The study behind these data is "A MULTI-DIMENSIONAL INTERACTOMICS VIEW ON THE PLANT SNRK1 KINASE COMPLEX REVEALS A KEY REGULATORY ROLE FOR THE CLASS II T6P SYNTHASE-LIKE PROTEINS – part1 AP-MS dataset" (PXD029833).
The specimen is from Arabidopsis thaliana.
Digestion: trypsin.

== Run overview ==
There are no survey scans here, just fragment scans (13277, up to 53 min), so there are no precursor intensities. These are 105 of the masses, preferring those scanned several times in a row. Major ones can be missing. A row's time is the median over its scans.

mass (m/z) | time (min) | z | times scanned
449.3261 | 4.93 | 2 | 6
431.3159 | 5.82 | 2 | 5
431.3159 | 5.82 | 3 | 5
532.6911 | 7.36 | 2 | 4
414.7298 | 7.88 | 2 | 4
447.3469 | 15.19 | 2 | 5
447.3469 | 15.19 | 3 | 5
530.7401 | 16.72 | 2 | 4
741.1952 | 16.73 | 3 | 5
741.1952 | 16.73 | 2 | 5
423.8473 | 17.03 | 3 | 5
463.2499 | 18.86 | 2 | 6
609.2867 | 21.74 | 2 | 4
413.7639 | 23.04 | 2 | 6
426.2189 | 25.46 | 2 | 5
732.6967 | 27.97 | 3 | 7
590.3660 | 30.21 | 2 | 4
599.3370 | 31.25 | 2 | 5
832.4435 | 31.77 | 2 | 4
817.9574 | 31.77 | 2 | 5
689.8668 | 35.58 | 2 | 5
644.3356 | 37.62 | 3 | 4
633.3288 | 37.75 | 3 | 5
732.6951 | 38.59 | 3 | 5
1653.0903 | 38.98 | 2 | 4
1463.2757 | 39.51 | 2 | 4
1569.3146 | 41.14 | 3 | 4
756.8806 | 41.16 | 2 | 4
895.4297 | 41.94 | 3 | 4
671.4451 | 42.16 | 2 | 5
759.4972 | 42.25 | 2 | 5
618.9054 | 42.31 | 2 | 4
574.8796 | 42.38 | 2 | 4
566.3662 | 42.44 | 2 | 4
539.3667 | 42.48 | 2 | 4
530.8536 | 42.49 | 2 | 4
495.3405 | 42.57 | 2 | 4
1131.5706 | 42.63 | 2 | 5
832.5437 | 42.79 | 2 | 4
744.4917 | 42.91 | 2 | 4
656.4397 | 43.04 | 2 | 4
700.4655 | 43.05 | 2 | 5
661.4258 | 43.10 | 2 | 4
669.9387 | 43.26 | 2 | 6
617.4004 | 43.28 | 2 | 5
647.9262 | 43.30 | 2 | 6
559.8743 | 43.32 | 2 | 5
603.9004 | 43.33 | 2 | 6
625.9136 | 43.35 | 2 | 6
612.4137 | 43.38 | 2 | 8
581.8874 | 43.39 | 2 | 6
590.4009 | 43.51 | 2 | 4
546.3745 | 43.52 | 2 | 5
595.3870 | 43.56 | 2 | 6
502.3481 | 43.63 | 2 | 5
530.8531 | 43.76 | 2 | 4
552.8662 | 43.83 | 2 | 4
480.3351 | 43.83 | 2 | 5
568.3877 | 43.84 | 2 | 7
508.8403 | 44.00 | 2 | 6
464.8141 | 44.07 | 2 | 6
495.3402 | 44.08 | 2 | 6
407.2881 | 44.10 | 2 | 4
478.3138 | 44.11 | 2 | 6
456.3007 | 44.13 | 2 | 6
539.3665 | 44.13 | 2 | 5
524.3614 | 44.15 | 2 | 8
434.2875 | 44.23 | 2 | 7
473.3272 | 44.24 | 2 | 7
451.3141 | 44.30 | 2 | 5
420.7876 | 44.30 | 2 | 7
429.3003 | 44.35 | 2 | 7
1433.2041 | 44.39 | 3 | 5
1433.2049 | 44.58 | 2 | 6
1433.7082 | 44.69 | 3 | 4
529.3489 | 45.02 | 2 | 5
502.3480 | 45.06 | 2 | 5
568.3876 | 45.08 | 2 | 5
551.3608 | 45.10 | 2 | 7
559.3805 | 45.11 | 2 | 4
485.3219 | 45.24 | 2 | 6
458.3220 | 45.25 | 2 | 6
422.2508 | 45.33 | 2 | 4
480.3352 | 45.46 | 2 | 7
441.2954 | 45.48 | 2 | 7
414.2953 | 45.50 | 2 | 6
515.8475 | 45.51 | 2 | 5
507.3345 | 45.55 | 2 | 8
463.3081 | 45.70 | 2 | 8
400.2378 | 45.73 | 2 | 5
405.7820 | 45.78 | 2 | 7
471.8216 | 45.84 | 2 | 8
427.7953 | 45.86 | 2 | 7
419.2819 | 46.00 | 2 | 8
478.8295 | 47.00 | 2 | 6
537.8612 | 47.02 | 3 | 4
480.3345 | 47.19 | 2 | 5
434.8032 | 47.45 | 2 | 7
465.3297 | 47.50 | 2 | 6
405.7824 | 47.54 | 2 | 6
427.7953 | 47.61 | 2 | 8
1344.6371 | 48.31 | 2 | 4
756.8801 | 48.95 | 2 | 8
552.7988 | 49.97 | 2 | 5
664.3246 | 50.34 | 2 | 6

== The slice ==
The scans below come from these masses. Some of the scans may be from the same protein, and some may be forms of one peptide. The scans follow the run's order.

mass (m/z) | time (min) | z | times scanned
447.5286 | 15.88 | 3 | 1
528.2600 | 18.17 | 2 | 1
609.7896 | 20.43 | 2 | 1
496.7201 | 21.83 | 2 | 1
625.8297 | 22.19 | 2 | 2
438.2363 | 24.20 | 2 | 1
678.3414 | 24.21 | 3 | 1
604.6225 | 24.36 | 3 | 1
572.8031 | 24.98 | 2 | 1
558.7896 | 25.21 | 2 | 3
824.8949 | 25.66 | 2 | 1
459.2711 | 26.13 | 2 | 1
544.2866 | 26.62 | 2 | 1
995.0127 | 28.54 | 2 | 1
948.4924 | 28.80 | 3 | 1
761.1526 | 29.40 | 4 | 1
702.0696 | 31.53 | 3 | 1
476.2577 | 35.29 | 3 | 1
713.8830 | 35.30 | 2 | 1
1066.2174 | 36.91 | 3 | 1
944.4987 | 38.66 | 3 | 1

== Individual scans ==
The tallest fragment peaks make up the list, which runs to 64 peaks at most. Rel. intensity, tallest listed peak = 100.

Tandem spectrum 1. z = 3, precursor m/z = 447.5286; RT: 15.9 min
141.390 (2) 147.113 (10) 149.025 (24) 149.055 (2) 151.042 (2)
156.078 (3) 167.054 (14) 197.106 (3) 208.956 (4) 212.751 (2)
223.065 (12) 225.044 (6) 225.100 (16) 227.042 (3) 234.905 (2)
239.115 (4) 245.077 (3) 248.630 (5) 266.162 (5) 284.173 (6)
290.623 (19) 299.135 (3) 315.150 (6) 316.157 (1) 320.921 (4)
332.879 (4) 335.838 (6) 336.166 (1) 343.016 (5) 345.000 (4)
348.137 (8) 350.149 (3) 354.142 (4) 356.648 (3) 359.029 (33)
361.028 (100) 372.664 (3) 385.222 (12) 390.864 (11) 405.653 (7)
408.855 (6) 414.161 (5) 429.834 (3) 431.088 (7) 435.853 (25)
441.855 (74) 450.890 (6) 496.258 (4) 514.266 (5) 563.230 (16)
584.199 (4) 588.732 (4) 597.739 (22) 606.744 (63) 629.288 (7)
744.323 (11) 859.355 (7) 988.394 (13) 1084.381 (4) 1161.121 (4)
Peptide: KSHEDDDETHK
How sure: high, 99%
Alternative assignments: none
Identified fragments: 147.11 = y1; 284.17 = y2; 385.22 = y3; 514.27 = y4; 629.29 = y5; 315.15 = y5^2; 744.32 = y6; 372.66 = y6^2; 859.36 = y7; 988.39 = y8; 563.23 = y9^2; 606.74 = y10^2; 299.14 = b5^2; 356.65 = b6^2; 414.16 = b7^2; 597.74 = b10^2; 266.16 = y2-18; 496.26 = y4-18; 248.63 = y4-18^2; 336.17 = b3-17; 290.62 = b5-17^2; 348.14 = b6-17^2; 405.65 = b7-17^2; 588.73 = b10-18^2; 441.86 = p-17^3; 197.11 = int(SH-28); 225.10 = int(SH); 239.12 = int(TH); 245.08 = int(ED); 354.14 = int(SHE)

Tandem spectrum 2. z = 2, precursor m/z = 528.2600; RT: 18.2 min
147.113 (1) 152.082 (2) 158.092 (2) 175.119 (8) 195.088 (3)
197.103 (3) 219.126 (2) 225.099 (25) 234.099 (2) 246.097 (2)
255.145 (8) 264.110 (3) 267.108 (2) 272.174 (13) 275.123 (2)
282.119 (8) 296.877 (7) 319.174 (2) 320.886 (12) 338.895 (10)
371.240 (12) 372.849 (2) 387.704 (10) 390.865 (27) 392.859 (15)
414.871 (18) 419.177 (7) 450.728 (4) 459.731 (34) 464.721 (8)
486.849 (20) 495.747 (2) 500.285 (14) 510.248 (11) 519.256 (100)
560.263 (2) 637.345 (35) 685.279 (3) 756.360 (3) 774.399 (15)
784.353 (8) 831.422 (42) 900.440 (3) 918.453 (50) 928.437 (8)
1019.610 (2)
Peptide: HSGHHEVPR
How sure: high, 99%
Alternative assignments: none
Identified fragments: 175.12 = y1; 272.17 = y2; 371.24 = y3; 500.29 = y4; 637.35 = y5; 319.17 = y5^2; 774.40 = y6; 387.70 = y6^2; 831.42 = y7; 918.45 = y8; 459.73 = y8^2; 225.10 = b2; 282.12 = b3; 419.18 = b4; 685.28 = b6; 784.35 = b7; 158.09 = y1-17; 255.15 = y2-17; 900.44 = y8-18; 450.73 = y8-18^2; 264.11 = b3-18; 197.10 = a2; 519.26 = p-18^2; 195.09 = int(GH); 267.11 = int(HE); 275.12 = int(HH)

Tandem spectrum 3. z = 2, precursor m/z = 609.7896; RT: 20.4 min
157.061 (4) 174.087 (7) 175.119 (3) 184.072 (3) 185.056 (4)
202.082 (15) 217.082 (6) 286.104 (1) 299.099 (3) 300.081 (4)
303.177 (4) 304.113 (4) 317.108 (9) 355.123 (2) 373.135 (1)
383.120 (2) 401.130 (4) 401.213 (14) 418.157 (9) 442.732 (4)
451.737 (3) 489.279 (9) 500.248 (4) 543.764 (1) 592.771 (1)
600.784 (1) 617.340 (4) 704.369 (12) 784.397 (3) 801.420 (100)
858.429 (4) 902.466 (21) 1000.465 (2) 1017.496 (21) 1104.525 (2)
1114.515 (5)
Peptide: NSDTPSQSVQR
How sure: high, 99%
Alternative assignments: none
Identified fragments: 175.12 = y1; 303.18 = y2; 489.28 = y4; 617.34 = y5; 704.37 = y6; 801.42 = y7; 401.21 = y7^2; 902.47 = y8; 451.74 = y8^2; 1017.50 = y9; 1104.53 = y10; 202.08 = b2; 317.11 = b3; 418.16 = b4; 784.40 = y7-17; 442.73 = y8-18^2; 1000.47 = y9-17; 500.25 = y9-18^2; 543.76 = y10-18^2; 184.07 = b2-18; 185.06 = b2-17; 299.10 = b3-18; 300.08 = b3-17; 401.13 = b4-17; 174.09 = a2; 600.78 = p-18^2; 217.08 = int(DT); 286.10 = int(SDT-18); 304.11 = int(SDT)

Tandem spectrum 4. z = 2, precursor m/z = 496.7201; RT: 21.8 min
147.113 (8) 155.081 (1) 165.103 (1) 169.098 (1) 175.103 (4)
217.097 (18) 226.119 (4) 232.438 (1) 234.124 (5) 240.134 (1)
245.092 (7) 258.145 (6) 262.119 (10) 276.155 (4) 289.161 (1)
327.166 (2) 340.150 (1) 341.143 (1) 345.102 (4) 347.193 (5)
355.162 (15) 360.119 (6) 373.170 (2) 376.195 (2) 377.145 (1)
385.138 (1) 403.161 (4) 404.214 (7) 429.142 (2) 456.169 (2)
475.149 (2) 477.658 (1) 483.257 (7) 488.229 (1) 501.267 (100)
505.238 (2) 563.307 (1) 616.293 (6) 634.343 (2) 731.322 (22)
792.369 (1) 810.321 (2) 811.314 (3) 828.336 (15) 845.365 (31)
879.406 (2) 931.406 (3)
Peptide: FNDDPGAEK
How sure: high, 99%
Alternative assignments: none
Identified fragments: 147.11 = y1; 276.16 = y2; 347.19 = y3; 404.21 = y4; 501.27 = y5; 616.29 = y6; 731.32 = y7; 845.37 = y8; 262.12 = b2; 377.15 = b3; 258.15 = y2-18; 483.26 = y5-18; 828.34 = y8-17; 245.09 = b2-17; 360.12 = b3-17; 475.15 = b4-17; 234.12 = a2; 155.08 = int(PG); 226.12 = int(PGA); 341.14 = int(DPGA); 345.10 = int(NDD); 355.16 = int(PGAE); 385.14 = int(DDPG)

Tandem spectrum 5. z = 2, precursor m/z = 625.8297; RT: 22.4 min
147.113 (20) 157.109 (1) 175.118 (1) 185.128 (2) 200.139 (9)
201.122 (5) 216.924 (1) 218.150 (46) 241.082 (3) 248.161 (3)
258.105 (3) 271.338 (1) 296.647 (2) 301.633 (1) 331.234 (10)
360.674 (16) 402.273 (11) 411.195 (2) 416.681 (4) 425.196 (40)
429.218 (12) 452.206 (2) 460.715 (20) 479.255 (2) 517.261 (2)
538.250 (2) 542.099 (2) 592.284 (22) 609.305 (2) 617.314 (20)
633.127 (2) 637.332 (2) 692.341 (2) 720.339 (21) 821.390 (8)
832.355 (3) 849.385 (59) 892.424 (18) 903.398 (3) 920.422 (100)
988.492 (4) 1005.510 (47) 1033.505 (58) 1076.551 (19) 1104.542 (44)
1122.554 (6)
Peptide: RSNAYQEAIAK
How sure: high, 99%
Alternative assignments: none
Identified fragments: 147.11 = y1; 218.15 = y2; 331.23 = y3; 402.27 = y4; 429.22 = b4; 592.28 = b5; 296.65 = b5^2; 720.34 = b6; 360.67 = b6^2; 849.39 = b7; 425.20 = b7^2; 920.42 = b8; 460.72 = b8^2; 1033.51 = b9; 517.26 = b9^2; 1104.54 = b10; 200.14 = y2-18; 201.12 = y2-17; 832.36 = b7-17; 416.68 = b7-17^2; 903.40 = b8-17; 452.21 = b8-17^2; 821.39 = a7; 892.42 = a8; 1005.51 = a9; 1076.55 = a10; 617.31 = p-17^2; 185.13 = int(AI)

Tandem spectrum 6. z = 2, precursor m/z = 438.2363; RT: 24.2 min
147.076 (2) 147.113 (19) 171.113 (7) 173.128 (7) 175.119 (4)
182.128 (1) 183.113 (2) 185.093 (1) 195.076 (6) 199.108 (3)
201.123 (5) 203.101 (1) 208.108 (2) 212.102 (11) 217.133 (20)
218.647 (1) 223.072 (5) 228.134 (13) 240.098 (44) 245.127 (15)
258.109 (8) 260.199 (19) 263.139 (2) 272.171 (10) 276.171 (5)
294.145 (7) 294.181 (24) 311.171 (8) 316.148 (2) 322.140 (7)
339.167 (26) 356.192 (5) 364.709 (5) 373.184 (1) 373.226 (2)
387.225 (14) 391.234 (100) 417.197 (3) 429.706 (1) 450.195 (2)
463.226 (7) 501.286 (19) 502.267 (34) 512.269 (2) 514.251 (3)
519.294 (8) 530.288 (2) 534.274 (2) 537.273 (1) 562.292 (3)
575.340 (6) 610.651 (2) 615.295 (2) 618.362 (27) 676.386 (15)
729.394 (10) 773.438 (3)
Peptide: EQVQPFK
How sure: high, 99%
Alternative assignments: none
Identified fragments: 147.11 = y1; 294.18 = y2; 391.23 = y3; 519.29 = y4; 618.36 = y5; 258.11 = b2; 276.17 = y2-18; 373.23 = y3-18; 501.29 = y4-18; 502.27 = y4-17; 729.39 = y6-17; 240.10 = b2-18; 339.17 = b3-18; 217.13 = int(PF-28); 228.13 = int(QV); 245.13 = int(PF); 356.19 = int(QVQ)

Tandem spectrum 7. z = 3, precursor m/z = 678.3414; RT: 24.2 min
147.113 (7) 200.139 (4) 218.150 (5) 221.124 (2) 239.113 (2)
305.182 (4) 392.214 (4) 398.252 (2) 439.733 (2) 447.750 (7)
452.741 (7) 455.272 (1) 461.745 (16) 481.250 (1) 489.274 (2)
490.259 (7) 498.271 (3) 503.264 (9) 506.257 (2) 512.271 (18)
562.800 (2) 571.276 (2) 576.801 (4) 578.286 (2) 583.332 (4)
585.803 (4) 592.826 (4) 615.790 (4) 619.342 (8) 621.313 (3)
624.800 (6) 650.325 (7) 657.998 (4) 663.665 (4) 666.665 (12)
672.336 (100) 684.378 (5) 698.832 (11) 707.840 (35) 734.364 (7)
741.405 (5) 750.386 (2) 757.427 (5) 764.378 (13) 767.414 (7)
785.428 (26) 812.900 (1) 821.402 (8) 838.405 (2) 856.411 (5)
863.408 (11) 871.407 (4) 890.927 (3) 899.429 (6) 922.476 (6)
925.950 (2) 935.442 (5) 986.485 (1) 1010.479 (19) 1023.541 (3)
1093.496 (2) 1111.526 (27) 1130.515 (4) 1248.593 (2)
Peptide: RIQGQTTHTFEDLNSSAK
How sure: high, 99%
Alternative assignments: none
Identified fragments: 147.11 = y1; 218.15 = y2; 305.18 = y3; 392.21 = y4; 506.26 = y5; 619.34 = y6; 734.36 = y7; 863.41 = y8; 1010.48 = y9; 1111.53 = y10; 1248.59 = y11; 624.80 = y11^2; 398.25 = b3; 455.27 = b4; 583.33 = b5; 684.38 = b6; 785.43 = b7; 922.48 = b8; 461.75 = b8^2; 1023.54 = b9; 512.27 = b9^2; 585.80 = b10^2; 650.33 = b11^2; 707.84 = b12^2; 764.38 = b13^2; 821.40 = b14^2; 200.14 = y2-18; 615.79 = y11-18^2; 767.41 = b7-18; 452.74 = b8-18^2; 503.26 = b9-18^2; 576.80 = b10-18^2; 698.83 = b12-18^2; 856.41 = b15-17^2; 899.43 = b16-18^2; 935.44 = b17-17^2; 757.43 = a7; 672.34 = p-18^3; 239.11 = int(TH)

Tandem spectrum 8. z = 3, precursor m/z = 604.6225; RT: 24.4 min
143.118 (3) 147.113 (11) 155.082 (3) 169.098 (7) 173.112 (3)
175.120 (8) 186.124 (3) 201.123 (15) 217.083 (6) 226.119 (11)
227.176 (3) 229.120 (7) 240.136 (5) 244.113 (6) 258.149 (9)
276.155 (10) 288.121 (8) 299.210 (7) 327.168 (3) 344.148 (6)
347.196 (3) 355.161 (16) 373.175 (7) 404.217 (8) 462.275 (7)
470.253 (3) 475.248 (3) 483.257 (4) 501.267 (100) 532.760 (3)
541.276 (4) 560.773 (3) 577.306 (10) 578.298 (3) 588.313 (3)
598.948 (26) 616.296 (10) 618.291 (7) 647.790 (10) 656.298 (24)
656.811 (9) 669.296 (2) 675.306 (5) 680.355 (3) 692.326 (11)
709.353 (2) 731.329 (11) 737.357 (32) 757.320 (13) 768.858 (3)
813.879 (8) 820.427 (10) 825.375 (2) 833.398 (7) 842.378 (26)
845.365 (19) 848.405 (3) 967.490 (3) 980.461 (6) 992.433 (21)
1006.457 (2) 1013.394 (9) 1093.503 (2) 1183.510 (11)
Against scan 4, this peptide measures about 819.42 Da heavier. Shared peaks include scan 4's y1, y2, y3, y4, y5, y6, y7 and y8.
Peptide: KGIYDDKFNDDPGAEK
How sure: high, 99%
Alternative assignments: none
Identified fragments: 147.11 = y1; 276.16 = y2; 347.20 = y3; 404.22 = y4; 501.27 = y5; 616.30 = y6; 731.33 = y7; 845.37 = y8; 992.43 = y9; 560.77 = y10^2; 618.29 = y11^2; 757.32 = y13^2; 813.88 = y14^2; 842.38 = y15^2; 186.12 = b2; 299.21 = b3; 462.28 = b4; 577.31 = b5; 692.33 = b6; 820.43 = b7; 967.49 = b8; 541.28 = b9^2; 656.30 = b11^2; 768.86 = b14^2; 258.15 = y2-18; 483.26 = y5-18; 169.10 = b2-17; 675.31 = b6-17; 475.25 = b8-18^2; 532.76 = b9-17^2; 647.79 = b11-17^2; 598.95 = p-17^3; 155.08 = int(PG); 226.12 = int(PGA); 355.16 = int(PGAE)

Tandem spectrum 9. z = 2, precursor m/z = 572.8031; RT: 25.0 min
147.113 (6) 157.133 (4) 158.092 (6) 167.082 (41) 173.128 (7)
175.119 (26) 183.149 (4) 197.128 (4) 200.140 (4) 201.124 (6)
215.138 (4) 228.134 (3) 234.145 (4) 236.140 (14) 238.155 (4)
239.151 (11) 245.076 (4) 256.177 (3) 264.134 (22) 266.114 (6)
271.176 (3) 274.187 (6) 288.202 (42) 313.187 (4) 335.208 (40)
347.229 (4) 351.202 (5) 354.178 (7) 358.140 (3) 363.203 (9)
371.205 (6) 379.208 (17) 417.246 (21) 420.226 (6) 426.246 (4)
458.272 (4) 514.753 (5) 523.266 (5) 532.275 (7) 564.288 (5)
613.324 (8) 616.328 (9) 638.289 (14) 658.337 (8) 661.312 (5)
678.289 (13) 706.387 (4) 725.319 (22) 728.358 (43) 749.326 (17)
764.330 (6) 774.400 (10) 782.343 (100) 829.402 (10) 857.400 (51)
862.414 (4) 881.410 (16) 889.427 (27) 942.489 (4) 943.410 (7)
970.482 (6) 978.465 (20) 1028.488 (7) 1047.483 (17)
Peptide: VRDIEDEIR
How sure: high, 99%
Alternative assignments: none
Identified fragments: 175.12 = y1; 288.20 = y2; 417.25 = y3; 532.28 = y4; 661.31 = y5; 774.40 = y6; 889.43 = y7; 523.27 = y8^2; 256.18 = b2; 371.21 = b3; 613.32 = b5; 728.36 = b6; 857.40 = b7; 970.48 = b8; 158.09 = y1-17; 271.18 = y2-17; 1028.49 = y8-17; 514.75 = y8-17^2; 239.15 = b2-17; 354.18 = b3-17; 829.40 = a7; 942.49 = a8; 564.29 = p-17^2

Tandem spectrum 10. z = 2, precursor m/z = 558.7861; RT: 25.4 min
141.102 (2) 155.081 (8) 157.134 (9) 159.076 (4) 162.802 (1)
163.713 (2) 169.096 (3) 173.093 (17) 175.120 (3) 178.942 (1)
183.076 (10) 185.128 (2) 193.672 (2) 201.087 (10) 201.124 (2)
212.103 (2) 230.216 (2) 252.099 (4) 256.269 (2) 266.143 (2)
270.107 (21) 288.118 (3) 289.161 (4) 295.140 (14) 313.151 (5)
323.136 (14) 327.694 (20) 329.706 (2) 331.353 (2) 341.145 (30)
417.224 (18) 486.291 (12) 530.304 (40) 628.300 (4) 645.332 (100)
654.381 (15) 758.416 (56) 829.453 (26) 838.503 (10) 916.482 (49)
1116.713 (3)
Peptide: EASALDLQNR
How sure: high, 99%
Alternative assignments: none
Identified fragments: 175.12 = y1; 289.16 = y2; 417.22 = y3; 530.30 = y4; 645.33 = y5; 758.42 = y6; 829.45 = y7; 916.48 = y8; 201.09 = b2; 288.12 = b3; 628.30 = y5-17; 183.08 = b2-18; 270.11 = b3-18; 341.15 = b4-18; 173.09 = a2; 157.13 = int(AL-28); 159.08 = int(AS); 185.13 = int(AL)

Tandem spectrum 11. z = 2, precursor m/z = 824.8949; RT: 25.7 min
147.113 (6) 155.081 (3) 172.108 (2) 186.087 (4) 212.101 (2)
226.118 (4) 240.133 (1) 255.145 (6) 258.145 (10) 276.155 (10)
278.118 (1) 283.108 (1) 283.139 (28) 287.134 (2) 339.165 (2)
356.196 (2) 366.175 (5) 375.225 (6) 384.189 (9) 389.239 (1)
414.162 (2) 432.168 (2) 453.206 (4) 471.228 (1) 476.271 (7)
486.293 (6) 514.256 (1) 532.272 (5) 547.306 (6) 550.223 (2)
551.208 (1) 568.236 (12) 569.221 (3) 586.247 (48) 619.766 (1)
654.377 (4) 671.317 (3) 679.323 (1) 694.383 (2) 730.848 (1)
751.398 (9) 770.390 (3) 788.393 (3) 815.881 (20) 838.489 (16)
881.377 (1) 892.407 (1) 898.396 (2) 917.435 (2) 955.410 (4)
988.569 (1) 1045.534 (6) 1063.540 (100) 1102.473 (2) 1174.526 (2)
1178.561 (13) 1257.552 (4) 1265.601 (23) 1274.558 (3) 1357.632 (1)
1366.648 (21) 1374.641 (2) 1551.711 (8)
Peptide: PGQTSDPQSGFATVEK
How sure: high, 99%
Alternative assignments: none
Identified fragments: 147.11 = y1; 276.16 = y2; 375.23 = y3; 476.27 = y4; 547.31 = y5; 694.38 = y6; 751.40 = y7; 1063.54 = y10; 532.27 = y10^2; 1178.56 = y11; 1265.60 = y12; 1366.65 = y13; 1551.71 = y15; 155.08 = b2; 283.14 = b3; 384.19 = b4; 471.23 = b5; 586.25 = b6; 898.40 = b9; 955.41 = b10; 1102.47 = b11; 1274.56 = b13; 258.15 = y2-18; 1045.53 = y10-18; 366.18 = b4-18; 453.21 = b5-18; 568.24 = b6-18; 569.22 = b6-17; 881.38 = b9-17; 1257.55 = b13-17; 255.15 = a3; 815.88 = p-18^2; 186.09 = int(GQ); 226.12 = int(PQ); 287.13 = int(GQT)

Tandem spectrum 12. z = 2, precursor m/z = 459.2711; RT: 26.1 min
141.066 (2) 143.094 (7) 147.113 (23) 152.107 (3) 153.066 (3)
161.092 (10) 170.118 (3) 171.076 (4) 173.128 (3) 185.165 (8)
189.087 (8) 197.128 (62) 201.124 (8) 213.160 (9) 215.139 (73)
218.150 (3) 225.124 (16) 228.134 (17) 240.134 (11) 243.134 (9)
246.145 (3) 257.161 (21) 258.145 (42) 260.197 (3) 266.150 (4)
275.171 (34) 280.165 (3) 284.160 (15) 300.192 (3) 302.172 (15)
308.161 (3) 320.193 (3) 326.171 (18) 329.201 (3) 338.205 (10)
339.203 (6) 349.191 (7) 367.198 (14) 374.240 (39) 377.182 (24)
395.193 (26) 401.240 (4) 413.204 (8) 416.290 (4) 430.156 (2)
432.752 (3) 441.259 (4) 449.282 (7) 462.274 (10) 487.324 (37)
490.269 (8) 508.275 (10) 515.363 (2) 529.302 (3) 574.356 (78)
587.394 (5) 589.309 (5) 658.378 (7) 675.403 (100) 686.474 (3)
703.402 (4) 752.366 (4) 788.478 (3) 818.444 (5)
Peptide: ELTSLVQK
How sure: high, 99%
Alternative assignments: none
Identified fragments: 147.11 = y1; 275.17 = y2; 374.24 = y3; 487.32 = y4; 574.36 = y5; 675.40 = y6; 338.21 = y6^2; 243.13 = b2; 257.16 = y2-18; 258.15 = y2-17; 658.38 = y6-17; 329.20 = y6-18^2; 225.12 = b2-18; 326.17 = b3-18; 413.20 = b4-18; 215.14 = a2; 161.09 = int(TS-28); 171.08 = int(TS-18); 173.13 = int(SL-28); 185.17 = int(LV-28); 189.09 = int(TS); 201.12 = int(SL); 213.16 = int(LV); 228.13 = int(VQ); 284.16 = int(LTS-18); 300.19 = int(SLV); 302.17 = int(LTS); 401.24 = int(TSLV)

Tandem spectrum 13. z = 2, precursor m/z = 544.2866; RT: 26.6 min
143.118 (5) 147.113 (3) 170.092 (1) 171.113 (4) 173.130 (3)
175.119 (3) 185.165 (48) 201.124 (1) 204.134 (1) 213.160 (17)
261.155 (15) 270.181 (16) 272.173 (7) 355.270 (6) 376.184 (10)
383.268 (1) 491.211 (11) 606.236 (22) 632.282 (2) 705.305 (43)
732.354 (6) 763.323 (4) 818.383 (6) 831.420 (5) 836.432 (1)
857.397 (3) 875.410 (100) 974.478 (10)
Peptide: LVGIVDDDGGK
How sure: high, 99%
Alternative assignments: none
Identified fragments: 147.11 = y1; 204.13 = y2; 261.16 = y3; 376.18 = y4; 491.21 = y5; 606.24 = y6; 705.31 = y7; 818.38 = y8; 875.41 = y9; 974.48 = y10; 213.16 = b2; 270.18 = b3; 383.27 = b4; 857.40 = y9-18; 185.17 = a2; 355.27 = a4; 143.12 = int(GI-28); 171.11 = int(GI)

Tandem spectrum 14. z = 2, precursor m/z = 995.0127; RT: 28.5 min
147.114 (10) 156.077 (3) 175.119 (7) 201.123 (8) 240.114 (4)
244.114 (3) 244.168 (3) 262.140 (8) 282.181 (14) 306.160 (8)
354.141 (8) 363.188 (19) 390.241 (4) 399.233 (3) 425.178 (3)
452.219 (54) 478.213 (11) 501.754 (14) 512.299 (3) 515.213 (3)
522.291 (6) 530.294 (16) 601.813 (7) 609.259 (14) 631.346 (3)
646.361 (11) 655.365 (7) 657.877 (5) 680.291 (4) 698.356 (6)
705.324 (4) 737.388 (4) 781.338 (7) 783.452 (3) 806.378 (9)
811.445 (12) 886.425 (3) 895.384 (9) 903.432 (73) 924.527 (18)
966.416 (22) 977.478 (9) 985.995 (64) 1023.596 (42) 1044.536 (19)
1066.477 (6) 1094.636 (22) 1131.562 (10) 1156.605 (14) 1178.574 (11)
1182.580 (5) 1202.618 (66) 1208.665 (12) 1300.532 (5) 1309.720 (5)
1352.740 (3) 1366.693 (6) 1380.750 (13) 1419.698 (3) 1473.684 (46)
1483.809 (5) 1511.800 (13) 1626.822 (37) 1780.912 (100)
Peptide: RIENANILVANTAMDTDK
How sure: high, 99%
Alternative assignments: none
Identified fragments: 147.11 = y1; 262.14 = y2; 363.19 = y3; 478.21 = y4; 609.26 = y5; 680.29 = y6; 781.34 = y7; 895.38 = y8; 966.42 = y9; 1178.57 = y11; 399.23 = b3; 698.36 = b6; 811.45 = b7; 924.53 = b8; 1023.60 = b9; 512.30 = b9^2; 1094.64 = b10; 1208.67 = b11; 1309.72 = b12; 655.37 = b12^2; 1380.75 = b13; 1511.80 = b14; 1626.82 = b15; 646.36 = b12-18^2; 783.45 = a7; 1483.81 = a14; 986.00 = p-18^2

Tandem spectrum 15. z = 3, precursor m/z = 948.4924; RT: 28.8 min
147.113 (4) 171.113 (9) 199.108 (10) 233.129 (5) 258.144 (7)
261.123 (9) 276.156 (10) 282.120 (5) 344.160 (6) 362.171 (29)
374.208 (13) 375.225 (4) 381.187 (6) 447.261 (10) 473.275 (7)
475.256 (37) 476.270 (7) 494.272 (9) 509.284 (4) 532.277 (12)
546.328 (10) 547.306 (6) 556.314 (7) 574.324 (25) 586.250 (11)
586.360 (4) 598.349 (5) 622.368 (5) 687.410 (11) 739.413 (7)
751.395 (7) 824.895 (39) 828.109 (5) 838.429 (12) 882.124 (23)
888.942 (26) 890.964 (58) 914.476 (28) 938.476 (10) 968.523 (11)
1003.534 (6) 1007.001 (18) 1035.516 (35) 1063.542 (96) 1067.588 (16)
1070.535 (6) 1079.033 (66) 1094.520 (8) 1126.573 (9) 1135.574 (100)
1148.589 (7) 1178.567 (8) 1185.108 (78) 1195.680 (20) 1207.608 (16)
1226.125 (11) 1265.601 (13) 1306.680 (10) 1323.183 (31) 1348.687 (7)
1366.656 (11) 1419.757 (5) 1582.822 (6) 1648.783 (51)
Against scan 11, the neutral mass is about 1194.68 Da heavier. Shared peaks include scan 11's y4, y5, y7, y10, y10^2, y11, y12 and y13.
Peptide: TPYLVLSGHVKPGQTSDPQSGFATVEK
How sure: high, 99%
Alternative assignments: none
Identified fragments: 147.11 = y1; 276.16 = y2; 375.23 = y3; 476.27 = y4; 547.31 = y5; 751.40 = y7; 838.43 = y8; 1063.54 = y10; 532.28 = y10^2; 1178.57 = y11; 1265.60 = y12; 1366.66 = y13; 1648.78 = y16; 824.90 = y16^2; 888.94 = y17^2; 938.48 = y18^2; 1007.00 = y19^2; 1035.52 = y20^2; 1079.03 = y21^2; 1135.57 = y22^2; 1185.11 = y23^2; 828.11 = y24^3; 1323.18 = y25^2; 199.11 = b2; 362.17 = b3; 475.26 = b4; 574.32 = b5; 687.41 = b6; 968.52 = b9; 1067.59 = b10; 1195.68 = b11; 598.35 = b11^2; 739.41 = b14^2; 890.96 = b17^2; 258.14 = y2-18; 1126.57 = y22-18^2; 344.16 = b3-18; 556.31 = b5-18; 1226.13 = b24-18^2; 171.11 = a2; 447.26 = a4; 546.33 = a5; 233.13 = int(PY-28); 261.12 = int(PY); 282.12 = int(SGH); 374.21 = int(PYL); 381.19 = int(SGHV); 473.28 = int(PYLV); 586.25 = int(PGQTSD); 586.36 = int(PYLVL)

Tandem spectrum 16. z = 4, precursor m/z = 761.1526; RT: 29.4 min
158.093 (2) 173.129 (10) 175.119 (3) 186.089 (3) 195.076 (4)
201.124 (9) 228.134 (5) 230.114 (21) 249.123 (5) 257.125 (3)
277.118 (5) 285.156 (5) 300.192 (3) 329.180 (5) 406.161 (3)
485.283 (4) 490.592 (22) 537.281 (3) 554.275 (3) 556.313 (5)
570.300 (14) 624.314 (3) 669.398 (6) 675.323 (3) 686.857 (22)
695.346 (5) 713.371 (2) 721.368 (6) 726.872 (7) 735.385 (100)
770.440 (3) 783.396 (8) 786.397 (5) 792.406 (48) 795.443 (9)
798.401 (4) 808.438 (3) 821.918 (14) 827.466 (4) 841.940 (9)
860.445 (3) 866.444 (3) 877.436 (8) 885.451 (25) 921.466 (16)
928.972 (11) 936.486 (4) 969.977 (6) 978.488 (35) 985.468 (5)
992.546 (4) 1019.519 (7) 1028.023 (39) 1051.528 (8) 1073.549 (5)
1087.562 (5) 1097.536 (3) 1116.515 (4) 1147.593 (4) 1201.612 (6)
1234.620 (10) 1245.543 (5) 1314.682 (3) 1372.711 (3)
Peptide: SIVQQLTGLGSTSSVNPPQTNHPKPPNSR
How sure: high, 99%
Alternative assignments: none
Identified fragments: 175.12 = y1; 570.30 = y5; 795.44 = y7; 1147.59 = y10; 1372.71 = y12; 686.86 = y12^2; 735.39 = y13^2; 490.59 = y13^3; 792.41 = y14^2; 841.94 = y15^2; 885.45 = y16^2; 928.97 = y17^2; 1051.53 = y20^2; 201.12 = b2; 300.19 = b3; 556.31 = b5; 669.40 = b6; 770.44 = b7; 827.47 = b8; 158.09 = y1-17; 726.87 = y13-17^2; 783.40 = y14-18^2; 173.13 = a2; 228.13 = int(VQ); 230.11 = int(QT); 257.13 = int(QQ); 329.18 = int(TGLG); 675.32 = int(PPQTNH)

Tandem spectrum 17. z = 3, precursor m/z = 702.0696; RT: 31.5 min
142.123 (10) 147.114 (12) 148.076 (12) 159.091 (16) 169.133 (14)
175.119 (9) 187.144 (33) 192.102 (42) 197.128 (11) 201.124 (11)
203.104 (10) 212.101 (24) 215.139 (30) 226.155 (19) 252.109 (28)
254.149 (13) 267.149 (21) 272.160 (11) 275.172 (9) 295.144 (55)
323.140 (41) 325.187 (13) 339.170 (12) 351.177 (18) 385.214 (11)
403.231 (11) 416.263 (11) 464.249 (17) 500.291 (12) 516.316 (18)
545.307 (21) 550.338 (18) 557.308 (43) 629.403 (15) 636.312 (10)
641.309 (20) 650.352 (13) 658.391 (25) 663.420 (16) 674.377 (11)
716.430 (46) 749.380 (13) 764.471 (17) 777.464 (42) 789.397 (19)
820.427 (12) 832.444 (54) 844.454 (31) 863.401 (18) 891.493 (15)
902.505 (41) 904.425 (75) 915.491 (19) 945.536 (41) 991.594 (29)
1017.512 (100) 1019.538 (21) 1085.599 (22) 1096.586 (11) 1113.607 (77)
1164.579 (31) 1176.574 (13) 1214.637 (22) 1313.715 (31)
Peptide: ITPKPVQLNPNWSLLQQK
How sure: high, 99%
Alternative assignments: none
Identified fragments: 147.11 = y1; 275.17 = y2; 403.23 = y3; 516.32 = y4; 629.40 = y5; 716.43 = y6; 902.51 = y7; 1113.61 = y9; 557.31 = y9^2; 945.54 = y16^2; 215.14 = b2; 764.47 = b7; 991.59 = b9; 1096.59 = y9-17; 197.13 = b2-18; 187.14 = a2; 325.19 = int(PVQ); 500.29 = int(WSLL); 550.34 = int(PKPVQ); 663.42 = int(PKPVQL); 159.09 = imm. W

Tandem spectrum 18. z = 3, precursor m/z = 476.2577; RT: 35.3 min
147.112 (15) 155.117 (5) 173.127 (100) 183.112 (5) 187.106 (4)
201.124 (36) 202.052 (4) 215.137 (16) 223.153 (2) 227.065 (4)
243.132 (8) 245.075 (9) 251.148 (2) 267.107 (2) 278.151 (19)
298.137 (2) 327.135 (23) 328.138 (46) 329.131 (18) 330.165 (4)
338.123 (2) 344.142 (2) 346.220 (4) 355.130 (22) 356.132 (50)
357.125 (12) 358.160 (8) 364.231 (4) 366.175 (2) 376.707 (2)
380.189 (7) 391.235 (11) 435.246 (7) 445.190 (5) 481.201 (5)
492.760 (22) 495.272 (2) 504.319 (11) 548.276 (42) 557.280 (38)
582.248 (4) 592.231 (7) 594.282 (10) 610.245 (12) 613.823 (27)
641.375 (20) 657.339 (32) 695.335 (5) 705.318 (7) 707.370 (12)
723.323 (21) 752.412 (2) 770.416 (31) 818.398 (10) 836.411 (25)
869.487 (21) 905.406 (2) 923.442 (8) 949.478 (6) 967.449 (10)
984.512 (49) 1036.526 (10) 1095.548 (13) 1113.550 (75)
Peptide: LSIEDVEHLLMK
How sure: high, 99%
Alternative assignments: none
Identified fragments: 147.11 = y1; 278.15 = y2; 391.24 = y3; 504.32 = y4; 641.38 = y5; 770.42 = y6; 869.49 = y7; 435.25 = y7^2; 984.51 = y8; 492.76 = y8^2; 1113.55 = y9; 557.28 = y9^2; 613.82 = y10^2; 201.12 = b2; 657.34 = b6; 923.44 = b8; 1036.53 = b9; 752.41 = y6-18; 376.71 = y6-18^2; 1095.55 = y9-18; 548.28 = y9-18^2; 183.11 = b2-18; 173.13 = a2; 215.14 = int(IE-28); 223.15 = int(HL-28); 227.07 = int(ED-18); 243.13 = int(IE); 245.08 = int(ED); 251.15 = int(HL); 267.11 = int(EH); 330.17 = int(SIE); 344.14 = int(EDV); 358.16 = int(IED); 364.23 = int(HLL); 366.18 = int(VEH); 380.19 = int(EHL); 445.19 = int(SIED); 481.20 = int(DVEH); 495.27 = int(HLLM)

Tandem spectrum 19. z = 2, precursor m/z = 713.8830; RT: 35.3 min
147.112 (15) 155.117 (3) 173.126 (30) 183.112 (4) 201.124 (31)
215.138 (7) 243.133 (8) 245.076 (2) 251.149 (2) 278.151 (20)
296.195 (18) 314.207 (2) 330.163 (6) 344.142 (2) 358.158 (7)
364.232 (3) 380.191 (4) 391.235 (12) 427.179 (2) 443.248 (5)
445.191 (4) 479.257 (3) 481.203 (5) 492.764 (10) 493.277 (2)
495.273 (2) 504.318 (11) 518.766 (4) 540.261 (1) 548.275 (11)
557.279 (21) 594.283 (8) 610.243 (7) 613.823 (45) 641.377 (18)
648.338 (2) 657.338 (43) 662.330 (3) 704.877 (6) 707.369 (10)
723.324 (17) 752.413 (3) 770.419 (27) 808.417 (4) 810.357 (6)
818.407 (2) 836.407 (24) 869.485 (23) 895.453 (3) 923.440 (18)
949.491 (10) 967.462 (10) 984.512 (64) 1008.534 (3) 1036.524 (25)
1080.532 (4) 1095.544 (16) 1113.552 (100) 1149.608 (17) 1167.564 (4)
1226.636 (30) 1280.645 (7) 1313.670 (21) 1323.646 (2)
The same neutral mass as scan 18, in a different charge state and at about the same time. Shared peaks include scan 18's y5, y6, y7, y8, y8^2, y9, y9^2 and y10^2.
Peptide: LSIEDVEHLLMK
How sure: high, 99%
Alternative assignments: none
Identified fragments: 147.11 = y1; 278.15 = y2; 391.24 = y3; 504.32 = y4; 641.38 = y5; 770.42 = y6; 869.49 = y7; 984.51 = y8; 492.76 = y8^2; 1113.55 = y9; 557.28 = y9^2; 1226.64 = y10; 613.82 = y10^2; 1313.67 = y11; 201.12 = b2; 314.21 = b3; 443.25 = b4; 657.34 = b6; 923.44 = b8; 1036.52 = b9; 518.77 = b9^2; 1149.61 = b10; 1280.65 = b11; 752.41 = y6-18; 1095.54 = y9-18; 548.28 = y9-18^2; 648.34 = y11-18^2; 183.11 = b2-18; 296.20 = b3-18; 540.26 = b5-18; 173.13 = a2; 1008.53 = a9; 704.88 = p-18^2; 215.14 = int(IE-28); 243.13 = int(IE); 245.08 = int(ED); 251.15 = int(HL); 330.16 = int(SIE); 344.14 = int(EDV); 358.16 = int(IED); 364.23 = int(HLL); 380.19 = int(EHL); 445.19 = int(SIED); 479.26 = int(VEHL); 481.20 = int(DVEH); 493.28 = int(EHLL); 495.27 = int(HLLM)

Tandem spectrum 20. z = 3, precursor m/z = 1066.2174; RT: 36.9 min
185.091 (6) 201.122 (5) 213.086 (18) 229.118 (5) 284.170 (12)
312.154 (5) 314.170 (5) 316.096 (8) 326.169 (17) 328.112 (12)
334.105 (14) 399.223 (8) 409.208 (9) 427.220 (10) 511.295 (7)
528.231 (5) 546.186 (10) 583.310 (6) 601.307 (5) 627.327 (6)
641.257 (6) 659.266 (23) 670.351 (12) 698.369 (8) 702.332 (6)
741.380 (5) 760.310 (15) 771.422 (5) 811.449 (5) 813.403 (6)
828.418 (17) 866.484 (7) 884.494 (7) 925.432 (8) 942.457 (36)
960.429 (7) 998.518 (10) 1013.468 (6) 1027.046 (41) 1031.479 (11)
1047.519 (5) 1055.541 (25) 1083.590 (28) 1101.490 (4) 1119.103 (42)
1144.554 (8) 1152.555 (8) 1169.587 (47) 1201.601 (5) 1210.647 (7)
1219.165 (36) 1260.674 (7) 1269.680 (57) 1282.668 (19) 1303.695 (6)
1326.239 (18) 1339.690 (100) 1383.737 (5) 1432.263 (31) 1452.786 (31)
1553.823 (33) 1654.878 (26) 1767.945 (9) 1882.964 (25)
Peptide: MSDPDLTSLALGIDLTTLGLNLNSTENLHK
How sure: high, 99%
Alternative assignments: none
Identified fragments: 284.17 = y2; 511.30 = y4; 741.38 = y6; 828.42 = y7; 942.46 = y8; 1055.54 = y9; 1169.59 = y10; 1282.67 = y11; 1339.69 = y12; 670.35 = y12^2; 1452.79 = y13; 1553.82 = y14; 1654.88 = y15; 1767.95 = y16; 1882.96 = y17; 1027.05 = y19^2; 1083.59 = y20^2; 1119.10 = y21^2; 1219.17 = y23^2; 1269.68 = y24^2; 1326.24 = y25^2; 1383.74 = y26^2; 1432.26 = y27^2; 334.11 = b3; 546.19 = b5; 659.27 = b6; 760.31 = b7; 960.43 = b9; 1031.48 = b10; 1144.55 = b11; 312.15 = y5-17^2; 925.43 = y8-17; 1152.56 = y10-17; 1210.65 = y23-17^2; 1260.67 = y24-18^2; 316.10 = b3-18; 641.26 = b6-18; 1013.47 = b10-18; 185.09 = int(DP-28); 201.12 = int(SL); 213.09 = int(DP); 229.12 = int(DL); 326.17 = int(PDL); 328.11 = int(DPD); 399.22 = int(LGID); 627.33 = int(PDLTSL)

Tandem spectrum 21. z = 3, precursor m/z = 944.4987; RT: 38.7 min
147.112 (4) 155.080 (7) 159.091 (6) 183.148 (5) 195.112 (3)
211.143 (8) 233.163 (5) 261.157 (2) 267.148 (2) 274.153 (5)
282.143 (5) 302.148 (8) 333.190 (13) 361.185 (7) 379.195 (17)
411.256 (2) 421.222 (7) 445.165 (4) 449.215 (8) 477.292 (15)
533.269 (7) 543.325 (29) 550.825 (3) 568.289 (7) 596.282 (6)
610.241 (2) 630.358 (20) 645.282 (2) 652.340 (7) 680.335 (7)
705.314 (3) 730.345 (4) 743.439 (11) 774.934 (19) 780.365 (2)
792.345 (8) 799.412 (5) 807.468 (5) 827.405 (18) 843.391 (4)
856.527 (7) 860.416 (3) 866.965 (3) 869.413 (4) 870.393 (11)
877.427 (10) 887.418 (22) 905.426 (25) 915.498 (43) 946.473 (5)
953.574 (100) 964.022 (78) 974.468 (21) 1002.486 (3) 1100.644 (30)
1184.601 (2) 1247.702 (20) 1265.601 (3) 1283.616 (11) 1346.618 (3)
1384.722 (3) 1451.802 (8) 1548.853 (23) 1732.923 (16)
Peptide: FLGGSNESLPPPSPGFFFPLLSPLWK
How sure: high, 99%
Alternative assignments: none
Identified fragments: 147.11 = y1; 333.19 = y2; 543.33 = y4; 630.36 = y5; 743.44 = y6; 856.53 = y7; 953.57 = y8; 477.29 = y8^2; 1100.64 = y9; 550.83 = y9^2; 1247.70 = y10; 1451.80 = y12; 1548.85 = y13; 774.93 = y13^2; 1732.92 = y15; 866.97 = y15^2; 915.50 = y16^2; 964.02 = y17^2; 261.16 = b2; 705.31 = b7; 792.35 = b8; 905.43 = b9; 1002.49 = b10; 1283.62 = b13; 887.42 = b9-18; 1265.60 = b13-18; 233.16 = a2; 155.08 = int(PG); 183.15 = int(LP-28); 195.11 = int(PP); 211.14 = int(LP); 282.14 = int(PPS); 302.15 = int(PGF); 379.20 = int(PPPS); 411.26 = int(PLLS); 449.22 = int(PGFF); 533.27 = int(PPPSPG); 596.28 = int(PGFFF); 159.09 = imm. W

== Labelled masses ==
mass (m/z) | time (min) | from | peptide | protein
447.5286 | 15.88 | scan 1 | KSHEDDDETHK | DOT2
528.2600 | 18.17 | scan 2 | HSGHHEVPR | Cyclin-like protein (A0A5S9XDR7)
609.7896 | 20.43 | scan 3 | NSDTPSQSVQR | DOT2
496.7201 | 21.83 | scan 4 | FNDDPGAEK | DOT2
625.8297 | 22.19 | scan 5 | RSNAYQEAIAK | DOT2
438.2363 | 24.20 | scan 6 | EQVQPFK | DOT2
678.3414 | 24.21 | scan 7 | RIQGQTTHTFEDLNSSAK | DOT2
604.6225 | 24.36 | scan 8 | KGIYDDKFNDDPGAEK | DOT2
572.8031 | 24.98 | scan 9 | VRDIEDEIR | RPT1A
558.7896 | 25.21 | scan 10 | EASALDLQNR | DOT2
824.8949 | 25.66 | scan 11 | PGQTSDPQSGFATVEK | DOT2
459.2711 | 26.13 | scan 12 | ELTSLVQK | RPS3A (or a close relative)
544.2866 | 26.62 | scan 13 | LVGIVDDDGGK | DOT2
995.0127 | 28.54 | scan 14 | RIENANILVANTAMDTDK | CCT2
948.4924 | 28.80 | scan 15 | TPYLVLSGHVKPGQTSDPQSGFATVEK | DOT2
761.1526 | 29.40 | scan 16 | SIVQQLTGLGSTSSVNPPQTNHPKPPNSR | VQ domain-containing protein (A0A178UU33)
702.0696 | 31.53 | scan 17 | ITPKPVQLNPNWSLLQQK | RNA exonuclease 4 (Q8LAA0)
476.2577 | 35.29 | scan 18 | LSIEDVEHLLMK | hypothetical protein (A0A178UW25) (or a close relative)
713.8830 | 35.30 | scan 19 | LSIEDVEHLLMK | hypothetical protein (A0A178UW25) (or a close relative)
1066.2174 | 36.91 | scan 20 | MSDPDLTSLALGIDLTTLGLNLNSTENLHK | NOT2/NOT3/NOT5 C-terminal domain-containing protein (A0A654EIE3)
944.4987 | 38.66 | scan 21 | FLGGSNESLPPPSPGFFFPLLSPLWK | VQ domain-containing protein (A0A178UU33)

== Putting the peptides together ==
- Scans 1, 3, 4, 5, 6, 7, 8, 10, 11, 13 and 15: 11 peptides of SART-1 family protein DOT2 (DOT2, Q9LFE0). These scans cover residues 134-144, 172-181, 309-324, 361-378, 449-459, 470-476, 658-668, 735-745 and 755-781 of its 820 residues.
- Scans 16 and 21: 2 peptides of VQ domain-containing protein (At5g46780, A0A178UU33). These scans cover residues 58-86 and 210-235 of its 237 residues.